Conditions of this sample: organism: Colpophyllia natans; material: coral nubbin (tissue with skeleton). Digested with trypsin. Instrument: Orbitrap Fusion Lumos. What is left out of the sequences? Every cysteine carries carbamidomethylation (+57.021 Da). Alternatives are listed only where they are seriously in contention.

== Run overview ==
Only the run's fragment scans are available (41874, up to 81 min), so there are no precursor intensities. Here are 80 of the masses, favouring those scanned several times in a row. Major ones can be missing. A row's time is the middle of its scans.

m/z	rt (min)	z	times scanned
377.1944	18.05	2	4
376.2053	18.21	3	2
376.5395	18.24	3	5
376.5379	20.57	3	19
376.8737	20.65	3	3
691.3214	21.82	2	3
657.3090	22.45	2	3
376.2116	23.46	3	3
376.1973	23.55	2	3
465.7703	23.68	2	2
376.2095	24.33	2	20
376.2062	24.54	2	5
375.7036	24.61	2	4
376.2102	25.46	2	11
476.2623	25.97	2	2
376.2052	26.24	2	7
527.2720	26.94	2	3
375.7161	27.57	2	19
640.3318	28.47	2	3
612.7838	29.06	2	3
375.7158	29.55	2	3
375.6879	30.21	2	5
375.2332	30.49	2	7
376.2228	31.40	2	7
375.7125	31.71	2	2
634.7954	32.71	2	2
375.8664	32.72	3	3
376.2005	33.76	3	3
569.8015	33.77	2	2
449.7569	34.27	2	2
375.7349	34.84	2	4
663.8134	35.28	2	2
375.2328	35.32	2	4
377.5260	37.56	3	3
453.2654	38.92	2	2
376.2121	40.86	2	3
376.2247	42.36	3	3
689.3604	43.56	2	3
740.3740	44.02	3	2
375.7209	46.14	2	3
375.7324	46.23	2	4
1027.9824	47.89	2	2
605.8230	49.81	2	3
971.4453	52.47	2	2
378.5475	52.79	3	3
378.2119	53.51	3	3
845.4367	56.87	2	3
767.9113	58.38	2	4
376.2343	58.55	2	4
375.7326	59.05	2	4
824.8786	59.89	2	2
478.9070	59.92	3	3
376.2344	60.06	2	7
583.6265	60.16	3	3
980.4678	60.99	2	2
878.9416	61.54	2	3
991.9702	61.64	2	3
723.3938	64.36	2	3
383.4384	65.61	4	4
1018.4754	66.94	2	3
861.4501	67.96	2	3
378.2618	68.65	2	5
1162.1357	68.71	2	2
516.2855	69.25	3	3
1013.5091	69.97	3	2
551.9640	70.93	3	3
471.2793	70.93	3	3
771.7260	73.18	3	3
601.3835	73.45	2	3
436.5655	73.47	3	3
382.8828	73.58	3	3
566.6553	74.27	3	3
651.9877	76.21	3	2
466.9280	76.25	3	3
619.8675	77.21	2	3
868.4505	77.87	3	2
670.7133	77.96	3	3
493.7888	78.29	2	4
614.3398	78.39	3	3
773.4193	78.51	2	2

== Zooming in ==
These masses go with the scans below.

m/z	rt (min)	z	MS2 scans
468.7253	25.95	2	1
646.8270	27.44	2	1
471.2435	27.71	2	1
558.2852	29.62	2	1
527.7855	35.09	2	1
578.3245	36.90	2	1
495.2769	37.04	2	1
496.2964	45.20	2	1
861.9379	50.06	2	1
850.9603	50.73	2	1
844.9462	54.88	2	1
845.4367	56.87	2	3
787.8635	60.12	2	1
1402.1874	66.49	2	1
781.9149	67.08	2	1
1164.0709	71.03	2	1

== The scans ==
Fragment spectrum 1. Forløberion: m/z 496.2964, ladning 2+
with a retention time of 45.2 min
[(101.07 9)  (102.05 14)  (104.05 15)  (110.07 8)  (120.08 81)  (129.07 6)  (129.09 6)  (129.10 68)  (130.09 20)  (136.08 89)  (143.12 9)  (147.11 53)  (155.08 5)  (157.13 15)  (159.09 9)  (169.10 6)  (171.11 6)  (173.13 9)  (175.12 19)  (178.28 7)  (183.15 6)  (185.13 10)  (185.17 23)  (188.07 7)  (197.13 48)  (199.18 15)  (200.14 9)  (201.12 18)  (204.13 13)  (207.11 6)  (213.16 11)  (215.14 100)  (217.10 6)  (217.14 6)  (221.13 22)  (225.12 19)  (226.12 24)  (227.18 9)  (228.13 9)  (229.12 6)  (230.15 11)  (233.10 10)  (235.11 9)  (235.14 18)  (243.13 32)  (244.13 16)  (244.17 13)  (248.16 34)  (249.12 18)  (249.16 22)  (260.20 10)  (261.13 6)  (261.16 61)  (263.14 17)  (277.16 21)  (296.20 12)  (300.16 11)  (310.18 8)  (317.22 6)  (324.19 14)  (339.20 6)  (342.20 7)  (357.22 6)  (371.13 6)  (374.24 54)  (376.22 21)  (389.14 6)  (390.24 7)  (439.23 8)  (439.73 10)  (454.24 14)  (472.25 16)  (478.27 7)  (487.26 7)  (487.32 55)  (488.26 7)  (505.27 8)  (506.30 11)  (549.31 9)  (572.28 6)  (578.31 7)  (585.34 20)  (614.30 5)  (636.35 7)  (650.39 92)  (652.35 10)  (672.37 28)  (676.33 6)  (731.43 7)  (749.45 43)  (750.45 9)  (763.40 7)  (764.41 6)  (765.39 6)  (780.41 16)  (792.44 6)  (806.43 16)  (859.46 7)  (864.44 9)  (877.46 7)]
Interpretation: ELVYLLNK
ID confidence: 99%
Ion assignments: 102.05 -> a1 | 129.10 -> y1-H2O | 130.09 -> y1-NH3 | 136.08 -> imm. Y | 147.11 -> y1 | 185.17 -> internal LV-CO | 199.18 -> internal LL-CO | 200.14 -> internal LN-CO | 213.16 -> internal LV | 215.14 -> a2 | 225.12 -> b2-H2O | 227.18 -> internal LL | 228.13 -> internal LN | 235.14 -> internal VY-CO | 243.13 -> b2 | 244.13 -> y2-NH3 | 244.17 -> y4(2+) | 249.16 -> internal YL-CO | 261.16 -> y2 | 263.14 -> internal VY | 277.16 -> internal YL | 324.19 -> b3-H2O | 342.20 -> b3 | 357.22 -> y3-NH3 | 374.24 -> y3 | 376.22 -> internal LVY | 390.24 -> internal YLL | 487.26 -> b4-H2O | 487.32 -> y4 | 505.27 -> b4 | 650.39 -> y5 | 731.43 -> b6 | 749.45 -> y6

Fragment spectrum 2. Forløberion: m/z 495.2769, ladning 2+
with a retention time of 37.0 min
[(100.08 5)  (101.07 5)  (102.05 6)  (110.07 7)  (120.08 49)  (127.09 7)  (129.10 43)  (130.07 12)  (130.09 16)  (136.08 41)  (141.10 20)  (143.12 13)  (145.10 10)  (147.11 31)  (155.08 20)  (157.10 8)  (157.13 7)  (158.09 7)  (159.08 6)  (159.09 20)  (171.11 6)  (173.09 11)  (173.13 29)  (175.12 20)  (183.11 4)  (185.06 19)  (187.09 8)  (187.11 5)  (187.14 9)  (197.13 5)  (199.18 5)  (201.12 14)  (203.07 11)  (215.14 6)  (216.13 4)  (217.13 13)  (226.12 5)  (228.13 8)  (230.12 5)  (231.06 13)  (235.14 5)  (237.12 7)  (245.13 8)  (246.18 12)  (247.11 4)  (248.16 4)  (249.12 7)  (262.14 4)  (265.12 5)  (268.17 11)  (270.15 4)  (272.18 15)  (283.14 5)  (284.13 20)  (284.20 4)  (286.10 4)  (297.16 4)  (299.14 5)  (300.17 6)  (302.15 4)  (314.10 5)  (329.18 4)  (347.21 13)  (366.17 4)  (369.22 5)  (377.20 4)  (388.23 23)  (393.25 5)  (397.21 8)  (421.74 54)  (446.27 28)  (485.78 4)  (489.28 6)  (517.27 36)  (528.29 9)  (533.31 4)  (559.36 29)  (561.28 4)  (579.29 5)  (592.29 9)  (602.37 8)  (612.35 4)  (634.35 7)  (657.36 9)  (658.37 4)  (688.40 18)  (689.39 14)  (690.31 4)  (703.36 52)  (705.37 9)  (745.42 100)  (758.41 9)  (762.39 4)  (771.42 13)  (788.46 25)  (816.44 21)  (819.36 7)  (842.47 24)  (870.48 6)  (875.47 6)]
Interpretation: FPGEIVATR
ID confidence: 99%
Ion assignments: 102.05 -> imm. E | 120.08 -> imm. F | 158.09 -> y1-NH3 | 175.12 -> y1 | 217.13 -> a2 | 245.13 -> b2 | 284.13 -> internal PGE | 284.20 -> internal IVA | 302.15 -> b3 | 347.21 -> y3 | 397.21 -> internal PGEI | 421.74 -> y8(2+) | 446.27 -> y4 | 559.36 -> y5 | 688.40 -> y6 | 745.42 -> y7 | 842.47 -> y8

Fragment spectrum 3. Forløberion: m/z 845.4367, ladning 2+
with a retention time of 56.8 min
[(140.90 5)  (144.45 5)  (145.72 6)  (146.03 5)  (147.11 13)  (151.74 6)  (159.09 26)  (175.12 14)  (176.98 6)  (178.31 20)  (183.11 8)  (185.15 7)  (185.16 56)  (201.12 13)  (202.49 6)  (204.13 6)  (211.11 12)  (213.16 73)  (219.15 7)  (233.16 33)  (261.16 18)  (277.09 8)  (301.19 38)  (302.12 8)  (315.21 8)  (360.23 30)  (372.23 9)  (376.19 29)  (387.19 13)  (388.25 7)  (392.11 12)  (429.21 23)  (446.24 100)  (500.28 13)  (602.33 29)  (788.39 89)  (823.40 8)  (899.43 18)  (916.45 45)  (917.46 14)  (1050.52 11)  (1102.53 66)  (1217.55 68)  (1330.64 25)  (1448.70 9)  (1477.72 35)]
Interpretation: IVFIN[Deamidated]WQGEGVPSSR
ID confidence: 99%
Ion assignments: 159.09 -> imm. W | 175.12 -> y1 | 185.16 -> a2 | 213.16 -> b2 | 233.16 -> internal FI-CO | 261.16 -> internal FI | 302.12 -> internal N[Deamidated]W | 360.23 -> b3 | 376.19 -> internal FIN[Deamidated] | 429.21 -> y4-NH3 | 446.24 -> y4 | 602.33 -> y6 | 788.39 -> y8 | 899.43 -> y9-NH3 | 916.45 -> y9 | 1102.53 -> y10 | 1217.55 -> y11 | 1330.64 -> y12 | 1477.72 -> y13

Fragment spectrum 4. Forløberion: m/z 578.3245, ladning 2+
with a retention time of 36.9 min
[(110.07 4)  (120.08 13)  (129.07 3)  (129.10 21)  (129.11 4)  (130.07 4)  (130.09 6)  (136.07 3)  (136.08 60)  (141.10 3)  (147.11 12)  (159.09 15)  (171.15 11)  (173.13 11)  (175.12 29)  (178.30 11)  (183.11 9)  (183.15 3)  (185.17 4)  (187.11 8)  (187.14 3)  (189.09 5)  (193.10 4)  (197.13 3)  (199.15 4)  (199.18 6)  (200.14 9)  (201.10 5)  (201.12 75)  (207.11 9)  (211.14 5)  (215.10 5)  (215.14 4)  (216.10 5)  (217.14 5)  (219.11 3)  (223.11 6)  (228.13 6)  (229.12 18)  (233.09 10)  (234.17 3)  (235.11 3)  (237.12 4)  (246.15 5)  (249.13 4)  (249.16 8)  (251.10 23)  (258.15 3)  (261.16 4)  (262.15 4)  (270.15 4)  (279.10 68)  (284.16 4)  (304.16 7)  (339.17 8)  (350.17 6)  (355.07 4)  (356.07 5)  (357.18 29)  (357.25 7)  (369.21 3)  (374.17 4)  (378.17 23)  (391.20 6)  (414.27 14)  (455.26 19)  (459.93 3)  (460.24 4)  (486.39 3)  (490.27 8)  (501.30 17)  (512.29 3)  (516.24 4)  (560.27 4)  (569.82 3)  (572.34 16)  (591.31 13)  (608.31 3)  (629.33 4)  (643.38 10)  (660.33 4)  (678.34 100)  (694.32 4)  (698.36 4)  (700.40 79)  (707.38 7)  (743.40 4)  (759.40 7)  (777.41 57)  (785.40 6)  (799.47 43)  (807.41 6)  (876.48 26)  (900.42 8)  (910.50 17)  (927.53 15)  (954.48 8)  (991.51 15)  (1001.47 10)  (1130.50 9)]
Interpretation: DIQVGAASGPLK
ID confidence: 99%
Ion assignments: 129.10 -> y1-H2O | 130.09 -> y1-NH3 | 147.11 -> y1 | 201.12 -> a2 | 216.10 -> internal ASG | 228.13 -> internal VGA | 229.12 -> b2 | 339.17 -> b3-H2O | 357.18 -> b3 | 357.25 -> y3 | 414.27 -> y4 | 455.26 -> y10-H2O(2+) | 501.30 -> y5 | 512.29 -> y11-NH3(2+) | 572.34 -> y6 | 643.38 -> y7 | 700.40 -> y8 | 799.47 -> y9 | 910.50 -> y10-NH3 | 927.53 -> y10

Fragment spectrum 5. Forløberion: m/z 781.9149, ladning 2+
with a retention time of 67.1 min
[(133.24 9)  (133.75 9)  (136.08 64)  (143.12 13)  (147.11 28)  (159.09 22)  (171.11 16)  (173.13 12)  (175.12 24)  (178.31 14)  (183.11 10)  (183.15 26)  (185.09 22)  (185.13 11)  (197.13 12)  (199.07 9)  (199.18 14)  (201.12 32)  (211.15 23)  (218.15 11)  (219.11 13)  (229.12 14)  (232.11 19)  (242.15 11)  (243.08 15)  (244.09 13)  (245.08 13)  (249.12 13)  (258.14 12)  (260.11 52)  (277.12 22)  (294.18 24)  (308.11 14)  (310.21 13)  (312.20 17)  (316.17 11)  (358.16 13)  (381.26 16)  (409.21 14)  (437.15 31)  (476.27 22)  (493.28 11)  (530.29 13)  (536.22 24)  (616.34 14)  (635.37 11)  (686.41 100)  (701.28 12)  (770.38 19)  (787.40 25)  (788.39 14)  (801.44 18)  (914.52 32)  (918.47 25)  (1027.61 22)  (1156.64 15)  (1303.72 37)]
Interpretation: VCFEIIDPLTIN[Deamidated]K
ID confidence: 95%
Ion assignments: 147.11 -> y1 | 232.11 -> a2 | 260.11 -> b2 | 437.15 -> internal CFE | 476.27 -> y4 | 536.22 -> b4 | 686.41 -> y6 | 801.44 -> y7 | 914.52 -> y8 | 1027.61 -> y9 | 1156.64 -> y10 | 1303.72 -> y11

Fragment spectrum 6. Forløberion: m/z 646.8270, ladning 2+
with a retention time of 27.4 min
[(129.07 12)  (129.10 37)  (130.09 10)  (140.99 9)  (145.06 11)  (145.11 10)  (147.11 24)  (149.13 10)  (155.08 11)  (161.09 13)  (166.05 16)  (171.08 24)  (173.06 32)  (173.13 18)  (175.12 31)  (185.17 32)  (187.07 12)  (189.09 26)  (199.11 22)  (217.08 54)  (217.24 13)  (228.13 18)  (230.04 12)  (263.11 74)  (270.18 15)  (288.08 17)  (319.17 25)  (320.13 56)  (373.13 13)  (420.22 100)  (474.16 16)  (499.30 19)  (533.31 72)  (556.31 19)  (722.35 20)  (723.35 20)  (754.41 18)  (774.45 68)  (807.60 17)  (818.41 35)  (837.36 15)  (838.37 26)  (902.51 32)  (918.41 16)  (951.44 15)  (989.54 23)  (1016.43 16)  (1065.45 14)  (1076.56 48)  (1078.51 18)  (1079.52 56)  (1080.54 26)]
Interpretation: TDSSQQLITSGR
ID confidence: 99%
Ion assignments: 175.12 -> y1 | 189.09 -> a2 | 217.08 -> b2 | 319.17 -> y3 | 373.13 -> b4-H2O | 420.22 -> y4 | 533.31 -> y5 | 774.45 -> y7 | 902.51 -> y8 | 989.54 -> y9 | 1076.56 -> y10

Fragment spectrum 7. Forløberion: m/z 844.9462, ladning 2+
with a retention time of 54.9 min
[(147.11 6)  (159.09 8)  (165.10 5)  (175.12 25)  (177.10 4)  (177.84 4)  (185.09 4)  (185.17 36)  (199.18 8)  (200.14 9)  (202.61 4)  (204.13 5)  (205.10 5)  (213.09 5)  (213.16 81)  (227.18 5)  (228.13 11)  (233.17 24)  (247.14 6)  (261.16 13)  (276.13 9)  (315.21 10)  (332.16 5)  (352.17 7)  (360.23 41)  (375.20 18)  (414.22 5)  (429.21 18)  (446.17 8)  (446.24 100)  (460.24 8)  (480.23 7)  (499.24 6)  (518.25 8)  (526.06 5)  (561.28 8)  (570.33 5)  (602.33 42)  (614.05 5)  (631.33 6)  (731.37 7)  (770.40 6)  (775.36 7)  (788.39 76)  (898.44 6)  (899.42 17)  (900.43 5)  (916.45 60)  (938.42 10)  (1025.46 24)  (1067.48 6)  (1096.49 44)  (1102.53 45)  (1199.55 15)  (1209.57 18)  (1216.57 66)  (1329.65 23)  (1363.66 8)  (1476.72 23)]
Relative to scan 3, this peptide measures about 0.98 Da lighter. Shared peaks include scan 3's b2, b3, y1, y4, y6, y8, y9 and y10. Shifted by that mass: scan 3's y11 to 1216.57, y12 to 1329.65, y13 to 1476.72.
Interpretation: IVFINWQGEGVPSSR
ID confidence: 99%
Ion assignments: 159.09 -> imm. W | 175.12 -> y1 | 185.09 -> internal PS | 185.17 -> a2 | 200.14 -> internal IN-CO | 213.16 -> b2 | 228.13 -> internal IN | 233.17 -> internal FI-CO | 247.14 -> internal VF | 261.16 -> internal FI | 332.16 -> y3-NH3 | 360.23 -> b3 | 375.20 -> internal FIN | 429.21 -> y4-NH3 | 446.24 -> y4 | 561.28 -> internal FINW | 570.33 -> b5-NH3 | 602.33 -> y6 | 731.37 -> y7 | 788.39 -> y8 | 898.44 -> y9-H2O | 899.42 -> y9-NH3 | 916.45 -> y9 | 1102.53 -> y10 | 1199.55 -> y11-NH3 | 1216.57 -> y11 | 1329.65 -> y12 | 1476.72 -> y13

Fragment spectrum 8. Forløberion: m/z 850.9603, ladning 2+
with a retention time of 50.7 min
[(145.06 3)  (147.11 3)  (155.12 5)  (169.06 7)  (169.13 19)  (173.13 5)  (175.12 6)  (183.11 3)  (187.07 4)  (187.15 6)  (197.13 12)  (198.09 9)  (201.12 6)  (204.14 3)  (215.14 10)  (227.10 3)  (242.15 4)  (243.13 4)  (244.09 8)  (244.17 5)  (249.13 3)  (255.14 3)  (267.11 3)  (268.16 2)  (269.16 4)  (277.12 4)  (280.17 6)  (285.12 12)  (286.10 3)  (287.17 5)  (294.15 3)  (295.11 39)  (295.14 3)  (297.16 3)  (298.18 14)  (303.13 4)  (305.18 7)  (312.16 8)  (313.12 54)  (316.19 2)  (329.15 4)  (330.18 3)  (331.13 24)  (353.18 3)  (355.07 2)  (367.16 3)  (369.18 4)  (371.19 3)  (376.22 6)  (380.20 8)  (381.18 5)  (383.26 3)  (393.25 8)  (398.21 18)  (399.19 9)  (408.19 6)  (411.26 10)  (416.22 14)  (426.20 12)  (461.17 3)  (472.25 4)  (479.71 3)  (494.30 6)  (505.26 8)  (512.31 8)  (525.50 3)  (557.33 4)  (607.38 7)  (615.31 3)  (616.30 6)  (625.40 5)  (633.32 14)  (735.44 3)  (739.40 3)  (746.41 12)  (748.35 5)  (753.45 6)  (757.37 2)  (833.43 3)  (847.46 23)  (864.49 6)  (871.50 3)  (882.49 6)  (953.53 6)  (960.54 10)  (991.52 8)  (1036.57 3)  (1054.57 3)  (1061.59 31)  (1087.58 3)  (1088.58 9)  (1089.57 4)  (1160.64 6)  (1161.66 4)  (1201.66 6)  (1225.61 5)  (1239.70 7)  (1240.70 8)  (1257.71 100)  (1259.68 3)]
Interpretation: EGGSIPVTLTLQEATGK
ID confidence: 99%
Ion assignments: 145.06 -> internal GS | 147.11 -> y1 | 169.06 -> b2-H2O | 169.13 -> internal PV-CO | 173.13 -> internal SI-CO | 183.11 -> internal SI-H2O | 187.07 -> b2 | 187.15 -> internal TL-CO | 197.13 -> internal PV | 201.12 -> internal SI | 204.14 -> y2 | 215.14 -> internal TL | 242.15 -> internal LQ | 244.09 -> b3 | 280.17 -> internal SIP-H2O | 287.17 -> y3-H2O | 298.18 -> internal SIP | 303.13 -> a4 | 305.18 -> y3 | 313.12 -> b4-H2O | 316.19 -> internal TLT | 329.15 -> internal QEA | 331.13 -> b4 | 353.18 -> internal LQE-H2O | 371.19 -> internal LQE | 376.22 -> y4 | 411.26 -> internal IPVT | 426.20 -> b5-H2O | 505.26 -> y5 | 512.31 -> internal PVTLT | 615.31 -> y6-H2O | 616.30 -> y6-NH3 | 633.32 -> y6 | 746.41 -> y7 | 847.46 -> y8 | 960.54 -> y9 | 1061.59 -> y10 | 1239.70 -> y12-H2O | 1240.70 -> y12-NH3 | 1257.71 -> y12

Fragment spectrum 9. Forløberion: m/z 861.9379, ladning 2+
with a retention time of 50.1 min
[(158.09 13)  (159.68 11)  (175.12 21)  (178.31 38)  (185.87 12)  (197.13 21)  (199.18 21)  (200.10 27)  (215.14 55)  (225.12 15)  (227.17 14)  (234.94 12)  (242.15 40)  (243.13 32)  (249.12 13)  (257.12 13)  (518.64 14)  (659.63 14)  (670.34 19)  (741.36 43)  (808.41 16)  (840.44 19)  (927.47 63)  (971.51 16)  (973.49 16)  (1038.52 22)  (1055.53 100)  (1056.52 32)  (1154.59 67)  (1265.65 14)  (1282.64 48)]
Interpretation: no reliable match

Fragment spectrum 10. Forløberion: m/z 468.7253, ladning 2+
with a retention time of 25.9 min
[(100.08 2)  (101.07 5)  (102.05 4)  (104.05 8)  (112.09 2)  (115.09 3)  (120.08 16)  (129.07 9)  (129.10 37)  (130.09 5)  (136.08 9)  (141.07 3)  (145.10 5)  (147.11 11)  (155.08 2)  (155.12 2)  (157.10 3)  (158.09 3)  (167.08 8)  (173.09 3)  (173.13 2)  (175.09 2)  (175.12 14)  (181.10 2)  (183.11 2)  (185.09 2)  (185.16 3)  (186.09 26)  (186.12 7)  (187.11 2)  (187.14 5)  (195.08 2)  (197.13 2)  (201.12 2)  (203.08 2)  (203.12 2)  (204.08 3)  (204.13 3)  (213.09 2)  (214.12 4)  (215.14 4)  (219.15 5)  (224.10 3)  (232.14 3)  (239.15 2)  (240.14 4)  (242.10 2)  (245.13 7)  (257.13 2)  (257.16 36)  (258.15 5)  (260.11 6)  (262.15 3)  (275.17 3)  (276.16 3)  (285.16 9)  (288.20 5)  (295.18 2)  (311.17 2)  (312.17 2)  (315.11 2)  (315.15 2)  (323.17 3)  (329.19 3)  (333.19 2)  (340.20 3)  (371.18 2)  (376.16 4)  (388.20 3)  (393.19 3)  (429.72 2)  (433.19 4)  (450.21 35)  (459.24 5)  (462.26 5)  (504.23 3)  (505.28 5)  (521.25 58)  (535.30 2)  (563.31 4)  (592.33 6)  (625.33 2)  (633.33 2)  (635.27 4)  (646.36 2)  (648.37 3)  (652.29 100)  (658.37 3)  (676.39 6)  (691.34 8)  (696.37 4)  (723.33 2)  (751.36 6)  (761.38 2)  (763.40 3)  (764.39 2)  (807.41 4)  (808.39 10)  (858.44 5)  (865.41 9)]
Interpretation: AGGVMAGMSR
ID confidence: 99%
Ion assignments: 101.07 -> a2 | 104.05 -> imm. M | 112.09 -> imm. R-NH3 | 129.07 -> b2 | 129.10 -> internal GV-CO | 157.10 -> internal GV | 158.09 -> a3 | 175.09 -> internal MA-CO | 175.12 -> y1 | 186.09 -> b3 | 203.08 -> internal MA | 214.12 -> internal GGV | 245.13 -> y2-NH3 | 257.16 -> a4 | 260.11 -> internal MAG | 262.15 -> y2 | 285.16 -> b4 | 393.19 -> y3 | 433.19 -> y4-NH3 | 450.21 -> y4 | 504.23 -> y5-NH3 | 521.25 -> y5 | 635.27 -> y6-NH3 | 652.29 -> y6 | 751.36 -> y7 | 808.39 -> y8 | 865.41 -> y9
Probably mixed in: ATDIM[Oxidation]LAGK (2+), giving 147.11 -> y1 | 173.09 -> b2 | 204.13 -> y2 | 275.17 -> y3 | 535.30 -> y5 | 648.37 -> y6 | 763.40 -> y7

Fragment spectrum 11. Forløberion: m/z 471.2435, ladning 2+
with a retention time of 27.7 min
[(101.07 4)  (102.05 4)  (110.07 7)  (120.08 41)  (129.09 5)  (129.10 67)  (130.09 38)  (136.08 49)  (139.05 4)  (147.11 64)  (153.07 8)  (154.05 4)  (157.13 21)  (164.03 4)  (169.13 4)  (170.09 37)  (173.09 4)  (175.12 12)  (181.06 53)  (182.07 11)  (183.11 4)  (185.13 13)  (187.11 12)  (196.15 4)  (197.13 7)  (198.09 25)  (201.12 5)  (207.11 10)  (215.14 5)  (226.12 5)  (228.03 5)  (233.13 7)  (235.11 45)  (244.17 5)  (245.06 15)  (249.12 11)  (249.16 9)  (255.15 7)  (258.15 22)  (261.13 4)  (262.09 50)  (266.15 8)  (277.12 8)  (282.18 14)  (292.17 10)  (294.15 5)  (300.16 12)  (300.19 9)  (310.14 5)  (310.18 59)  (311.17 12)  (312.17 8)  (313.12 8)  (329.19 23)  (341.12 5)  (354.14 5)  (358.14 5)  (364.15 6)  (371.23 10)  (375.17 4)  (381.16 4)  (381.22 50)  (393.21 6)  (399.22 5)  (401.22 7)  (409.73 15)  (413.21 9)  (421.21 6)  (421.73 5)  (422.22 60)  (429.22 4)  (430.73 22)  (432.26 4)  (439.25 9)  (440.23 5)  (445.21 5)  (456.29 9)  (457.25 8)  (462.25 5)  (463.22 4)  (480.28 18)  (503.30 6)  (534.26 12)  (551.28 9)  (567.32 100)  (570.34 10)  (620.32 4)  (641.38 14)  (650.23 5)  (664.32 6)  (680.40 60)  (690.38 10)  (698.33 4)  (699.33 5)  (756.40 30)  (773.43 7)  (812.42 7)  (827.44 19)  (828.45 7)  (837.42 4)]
Interpretation: NM[Oxidation]LSVAYK
ID confidence: 99%
Ion assignments: 129.10 -> y1-H2O | 130.09 -> y1-NH3 | 136.08 -> imm. Y | 147.11 -> y1 | 198.09 -> b2-CH4SO | 245.06 -> b2-NH3 | 258.15 -> internal SVA | 262.09 -> b2 | 282.18 -> internal LSV-H2O | 292.17 -> y2-H2O | 300.19 -> internal LSV | 310.18 -> y2 | 311.17 -> b3-CH4SO | 358.14 -> b3-NH3 | 371.23 -> internal LSVA | 375.17 -> b3 | 381.22 -> y3 | 421.21 -> internal SVAY | 439.25 -> p-CH4SO(2+) | 480.28 -> y4 | 567.32 -> y5 | 680.40 -> y6 | 827.44 -> y7

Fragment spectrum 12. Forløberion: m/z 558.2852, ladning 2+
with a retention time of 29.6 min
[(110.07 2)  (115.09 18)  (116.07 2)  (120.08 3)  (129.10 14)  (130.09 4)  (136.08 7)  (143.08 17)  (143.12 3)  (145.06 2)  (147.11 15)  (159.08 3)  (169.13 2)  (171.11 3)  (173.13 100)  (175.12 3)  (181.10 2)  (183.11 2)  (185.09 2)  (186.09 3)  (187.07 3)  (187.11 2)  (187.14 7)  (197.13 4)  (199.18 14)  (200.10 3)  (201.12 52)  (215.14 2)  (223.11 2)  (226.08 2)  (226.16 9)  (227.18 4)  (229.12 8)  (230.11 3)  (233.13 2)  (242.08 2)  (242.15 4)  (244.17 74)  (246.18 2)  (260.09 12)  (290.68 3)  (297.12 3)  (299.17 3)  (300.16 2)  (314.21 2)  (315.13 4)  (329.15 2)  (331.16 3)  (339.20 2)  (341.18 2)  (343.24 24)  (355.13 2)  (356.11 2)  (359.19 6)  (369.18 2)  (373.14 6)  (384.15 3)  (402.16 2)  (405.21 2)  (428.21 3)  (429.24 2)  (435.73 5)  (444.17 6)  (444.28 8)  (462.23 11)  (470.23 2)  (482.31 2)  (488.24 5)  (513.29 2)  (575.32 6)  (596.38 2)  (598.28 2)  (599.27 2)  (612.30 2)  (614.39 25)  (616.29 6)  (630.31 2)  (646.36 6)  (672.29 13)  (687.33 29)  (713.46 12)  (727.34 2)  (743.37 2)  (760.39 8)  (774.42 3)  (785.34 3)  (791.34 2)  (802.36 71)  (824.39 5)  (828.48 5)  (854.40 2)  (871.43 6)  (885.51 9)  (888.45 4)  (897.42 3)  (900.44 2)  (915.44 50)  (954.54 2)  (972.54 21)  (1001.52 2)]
Interpretation: SLIDAQEN[Deamidated]PK
ID confidence: 99%
Ion assignments: 129.10 -> y1-H2O | 130.09 -> y1-NH3 | 147.11 -> y1 | 159.08 -> internal DA-CO | 173.13 -> a2 | 183.11 -> b2-H2O | 187.07 -> internal DA | 199.18 -> internal LI-CO | 200.10 -> internal AQ | 201.12 -> b2 | 226.16 -> y2-H2O | 227.18 -> internal LI | 229.12 -> internal ID | 244.17 -> y2 | 300.16 -> internal IDA | 314.21 -> b3 | 315.13 -> internal DAQ | 329.15 -> internal AQE | 341.18 -> y3-H2O | 355.13 -> internal QEN[Deamidated]-H2O | 359.19 -> y3 | 373.14 -> internal QEN[Deamidated] | 428.21 -> internal IDAQ | 429.24 -> b4 | 444.17 -> internal DAQE | 470.23 -> y4-H2O | 488.24 -> y4 | 598.28 -> y5-H2O | 599.27 -> y5-NH3 | 616.29 -> y5 | 687.33 -> y6 | 785.34 -> y7-NH3 | 802.36 -> y7 | 854.40 -> b8-H2O | 915.44 -> y8

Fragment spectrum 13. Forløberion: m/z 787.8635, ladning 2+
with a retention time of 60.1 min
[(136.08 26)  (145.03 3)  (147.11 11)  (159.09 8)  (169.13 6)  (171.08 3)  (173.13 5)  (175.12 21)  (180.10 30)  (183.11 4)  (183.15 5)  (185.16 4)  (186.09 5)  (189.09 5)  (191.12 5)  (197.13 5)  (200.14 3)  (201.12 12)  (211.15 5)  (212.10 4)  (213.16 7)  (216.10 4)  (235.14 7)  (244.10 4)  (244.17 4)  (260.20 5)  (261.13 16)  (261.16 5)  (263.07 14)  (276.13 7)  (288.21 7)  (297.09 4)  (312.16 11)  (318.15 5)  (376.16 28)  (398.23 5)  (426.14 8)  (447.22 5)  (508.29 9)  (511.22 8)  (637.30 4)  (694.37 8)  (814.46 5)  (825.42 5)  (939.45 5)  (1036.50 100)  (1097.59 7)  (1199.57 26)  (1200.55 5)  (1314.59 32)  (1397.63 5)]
Interpretation: IM[Oxidation]DYPNMWGYVR[Methyl]
ID confidence: 30%
Next best: other (confidence 70%)
Ion assignments: 136.08 -> imm. Y | 159.09 -> imm. W | 197.13 -> b2-CH4SO | 212.10 -> internal PN | 261.13 -> b2 | 263.07 -> internal M[Oxidation]D | 288.21 -> y2 | 312.16 -> b3-CH4SO | 376.16 -> b3 | 508.29 -> y4 | 694.37 -> y5 | 825.42 -> y6 | 939.45 -> y7 | 1036.50 -> y8 | 1199.57 -> y9 | 1314.59 -> y10 | 1397.63 -> y11-CH4SO

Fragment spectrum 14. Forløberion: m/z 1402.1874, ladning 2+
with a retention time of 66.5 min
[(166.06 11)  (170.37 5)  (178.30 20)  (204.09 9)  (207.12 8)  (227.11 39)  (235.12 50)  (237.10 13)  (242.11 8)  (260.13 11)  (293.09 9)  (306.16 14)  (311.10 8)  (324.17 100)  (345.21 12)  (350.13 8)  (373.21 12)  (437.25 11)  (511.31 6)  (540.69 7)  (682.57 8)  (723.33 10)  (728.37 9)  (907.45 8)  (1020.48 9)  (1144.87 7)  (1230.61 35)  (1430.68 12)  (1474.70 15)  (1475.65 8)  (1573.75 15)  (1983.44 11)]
Interpretation: TTGIVFDSGDGVSHTVPIYEGYALPHA
ID confidence: 90%
Ion assignments: 207.12 -> internal PH-CO | 227.11 -> y2 | 235.12 -> internal PH | 242.11 -> b3-H2O | 260.13 -> b3 | 306.16 -> y3-H2O | 324.17 -> y3 | 345.21 -> a4 | 350.13 -> internal FDS | 373.21 -> b4 | 437.25 -> y4 | 728.37 -> y7 | 1020.48 -> y9 | 1230.61 -> y11 | 1474.70 -> b15 | 1573.75 -> b16

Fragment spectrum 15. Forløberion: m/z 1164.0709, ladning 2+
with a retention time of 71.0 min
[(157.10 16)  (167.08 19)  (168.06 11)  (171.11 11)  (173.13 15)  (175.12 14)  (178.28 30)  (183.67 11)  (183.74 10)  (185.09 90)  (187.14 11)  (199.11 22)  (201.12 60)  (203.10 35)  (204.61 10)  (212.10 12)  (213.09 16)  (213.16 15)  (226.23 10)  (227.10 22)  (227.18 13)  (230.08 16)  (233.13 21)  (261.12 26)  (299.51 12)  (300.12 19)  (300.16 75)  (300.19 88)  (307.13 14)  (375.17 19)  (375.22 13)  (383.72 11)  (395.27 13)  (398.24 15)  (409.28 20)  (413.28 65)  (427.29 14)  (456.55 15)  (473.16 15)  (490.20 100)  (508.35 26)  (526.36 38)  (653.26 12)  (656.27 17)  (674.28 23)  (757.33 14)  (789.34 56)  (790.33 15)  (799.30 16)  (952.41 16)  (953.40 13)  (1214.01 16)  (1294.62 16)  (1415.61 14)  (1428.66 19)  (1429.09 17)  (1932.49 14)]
Interpretation: TVVILLTDGYWNYPYNDPSP
ID confidence: 90%
Ion assignments: 173.13 -> a2 | 185.09 -> y2-H2O | 201.12 -> b2 | 203.10 -> y2 | 213.09 -> internal DP | 213.16 -> internal VI | 227.18 -> internal IL | 230.08 -> internal ND | 233.13 -> internal YP-CO | 261.12 -> internal YP | 300.12 -> internal DPS | 300.16 -> y3 | 300.19 -> b3 | 375.17 -> internal NYP | 395.27 -> b4-H2O | 413.28 -> b4 | 490.20 -> internal PYND | 508.35 -> b5-H2O | 526.36 -> b5 | 674.28 -> y6-H2O | 789.34 -> y7 | 952.41 -> y8 | 1415.61 -> y11

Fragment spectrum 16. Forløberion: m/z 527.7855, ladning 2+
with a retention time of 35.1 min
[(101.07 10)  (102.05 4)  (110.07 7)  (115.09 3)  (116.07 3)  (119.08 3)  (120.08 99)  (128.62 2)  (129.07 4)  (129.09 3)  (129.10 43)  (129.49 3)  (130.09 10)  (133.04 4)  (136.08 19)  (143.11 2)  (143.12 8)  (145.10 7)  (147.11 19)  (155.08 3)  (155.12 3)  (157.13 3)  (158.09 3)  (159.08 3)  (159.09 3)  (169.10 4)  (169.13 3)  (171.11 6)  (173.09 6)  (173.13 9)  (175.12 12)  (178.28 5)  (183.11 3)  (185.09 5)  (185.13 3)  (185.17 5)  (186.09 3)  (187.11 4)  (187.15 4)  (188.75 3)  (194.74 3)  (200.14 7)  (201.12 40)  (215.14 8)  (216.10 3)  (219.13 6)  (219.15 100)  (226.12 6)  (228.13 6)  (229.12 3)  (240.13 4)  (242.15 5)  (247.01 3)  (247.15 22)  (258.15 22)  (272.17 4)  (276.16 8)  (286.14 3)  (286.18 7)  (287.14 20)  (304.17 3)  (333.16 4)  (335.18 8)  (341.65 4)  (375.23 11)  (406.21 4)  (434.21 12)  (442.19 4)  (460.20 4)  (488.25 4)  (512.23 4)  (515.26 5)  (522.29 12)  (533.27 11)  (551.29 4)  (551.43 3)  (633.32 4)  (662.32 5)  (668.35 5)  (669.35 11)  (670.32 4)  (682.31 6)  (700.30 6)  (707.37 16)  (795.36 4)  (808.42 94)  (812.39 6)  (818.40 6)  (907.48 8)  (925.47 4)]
Interpretation: FVTGQFVEK
ID confidence: 99%
Ion assignments: 101.07 -> imm. Q | 102.05 -> imm. E | 120.08 -> imm. F | 129.10 -> y1-H2O | 130.09 -> y1-NH3 | 147.11 -> y1 | 158.09 -> internal GQ-CO | 159.08 -> internal TG | 173.13 -> internal VT-CO | 183.11 -> internal VT-H2O | 186.09 -> internal GQ | 201.12 -> internal VT | 219.15 -> a2 | 229.12 -> internal VE | 247.15 -> b2 | 258.15 -> y2-H2O | 276.16 -> y2 | 287.14 -> internal TGQ | 333.16 -> internal GQF | 375.23 -> y3 | 434.21 -> internal TGQF | 515.26 -> b5-H2O | 522.29 -> y4 | 533.27 -> b5 | 633.32 -> y5-NH3 | 707.37 -> y6 | 808.42 -> y7 | 907.48 -> y8

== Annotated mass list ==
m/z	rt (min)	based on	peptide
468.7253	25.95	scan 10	AGGVMAGMSR
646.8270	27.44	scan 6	TDSSQQLITSGR
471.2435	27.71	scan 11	NM[Oxidation]LSVAYK
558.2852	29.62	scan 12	SLIDAQEN[Deamidated]PK
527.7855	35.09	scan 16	FVTGQFVEK
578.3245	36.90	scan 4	DIQVGAASGPLK
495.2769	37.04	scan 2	FPGEIVATR
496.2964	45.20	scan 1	ELVYLLNK
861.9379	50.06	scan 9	unassigned
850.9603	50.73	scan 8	EGGSIPVTLTLQEATGK
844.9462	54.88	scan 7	IVFINWQGEGVPSSR
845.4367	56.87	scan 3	IVFIN[Deamidated]WQGEGVPSSR
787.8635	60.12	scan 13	IM[Oxidation]DYPNMWGYVR[Methyl] (only a guess)
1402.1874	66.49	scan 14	TTGIVFDSGDGVSHTVPIYEGYALPHA
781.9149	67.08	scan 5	VCFEIIDPLTIN[Deamidated]K
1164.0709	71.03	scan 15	TVVILLTDGYWNYPYNDPSP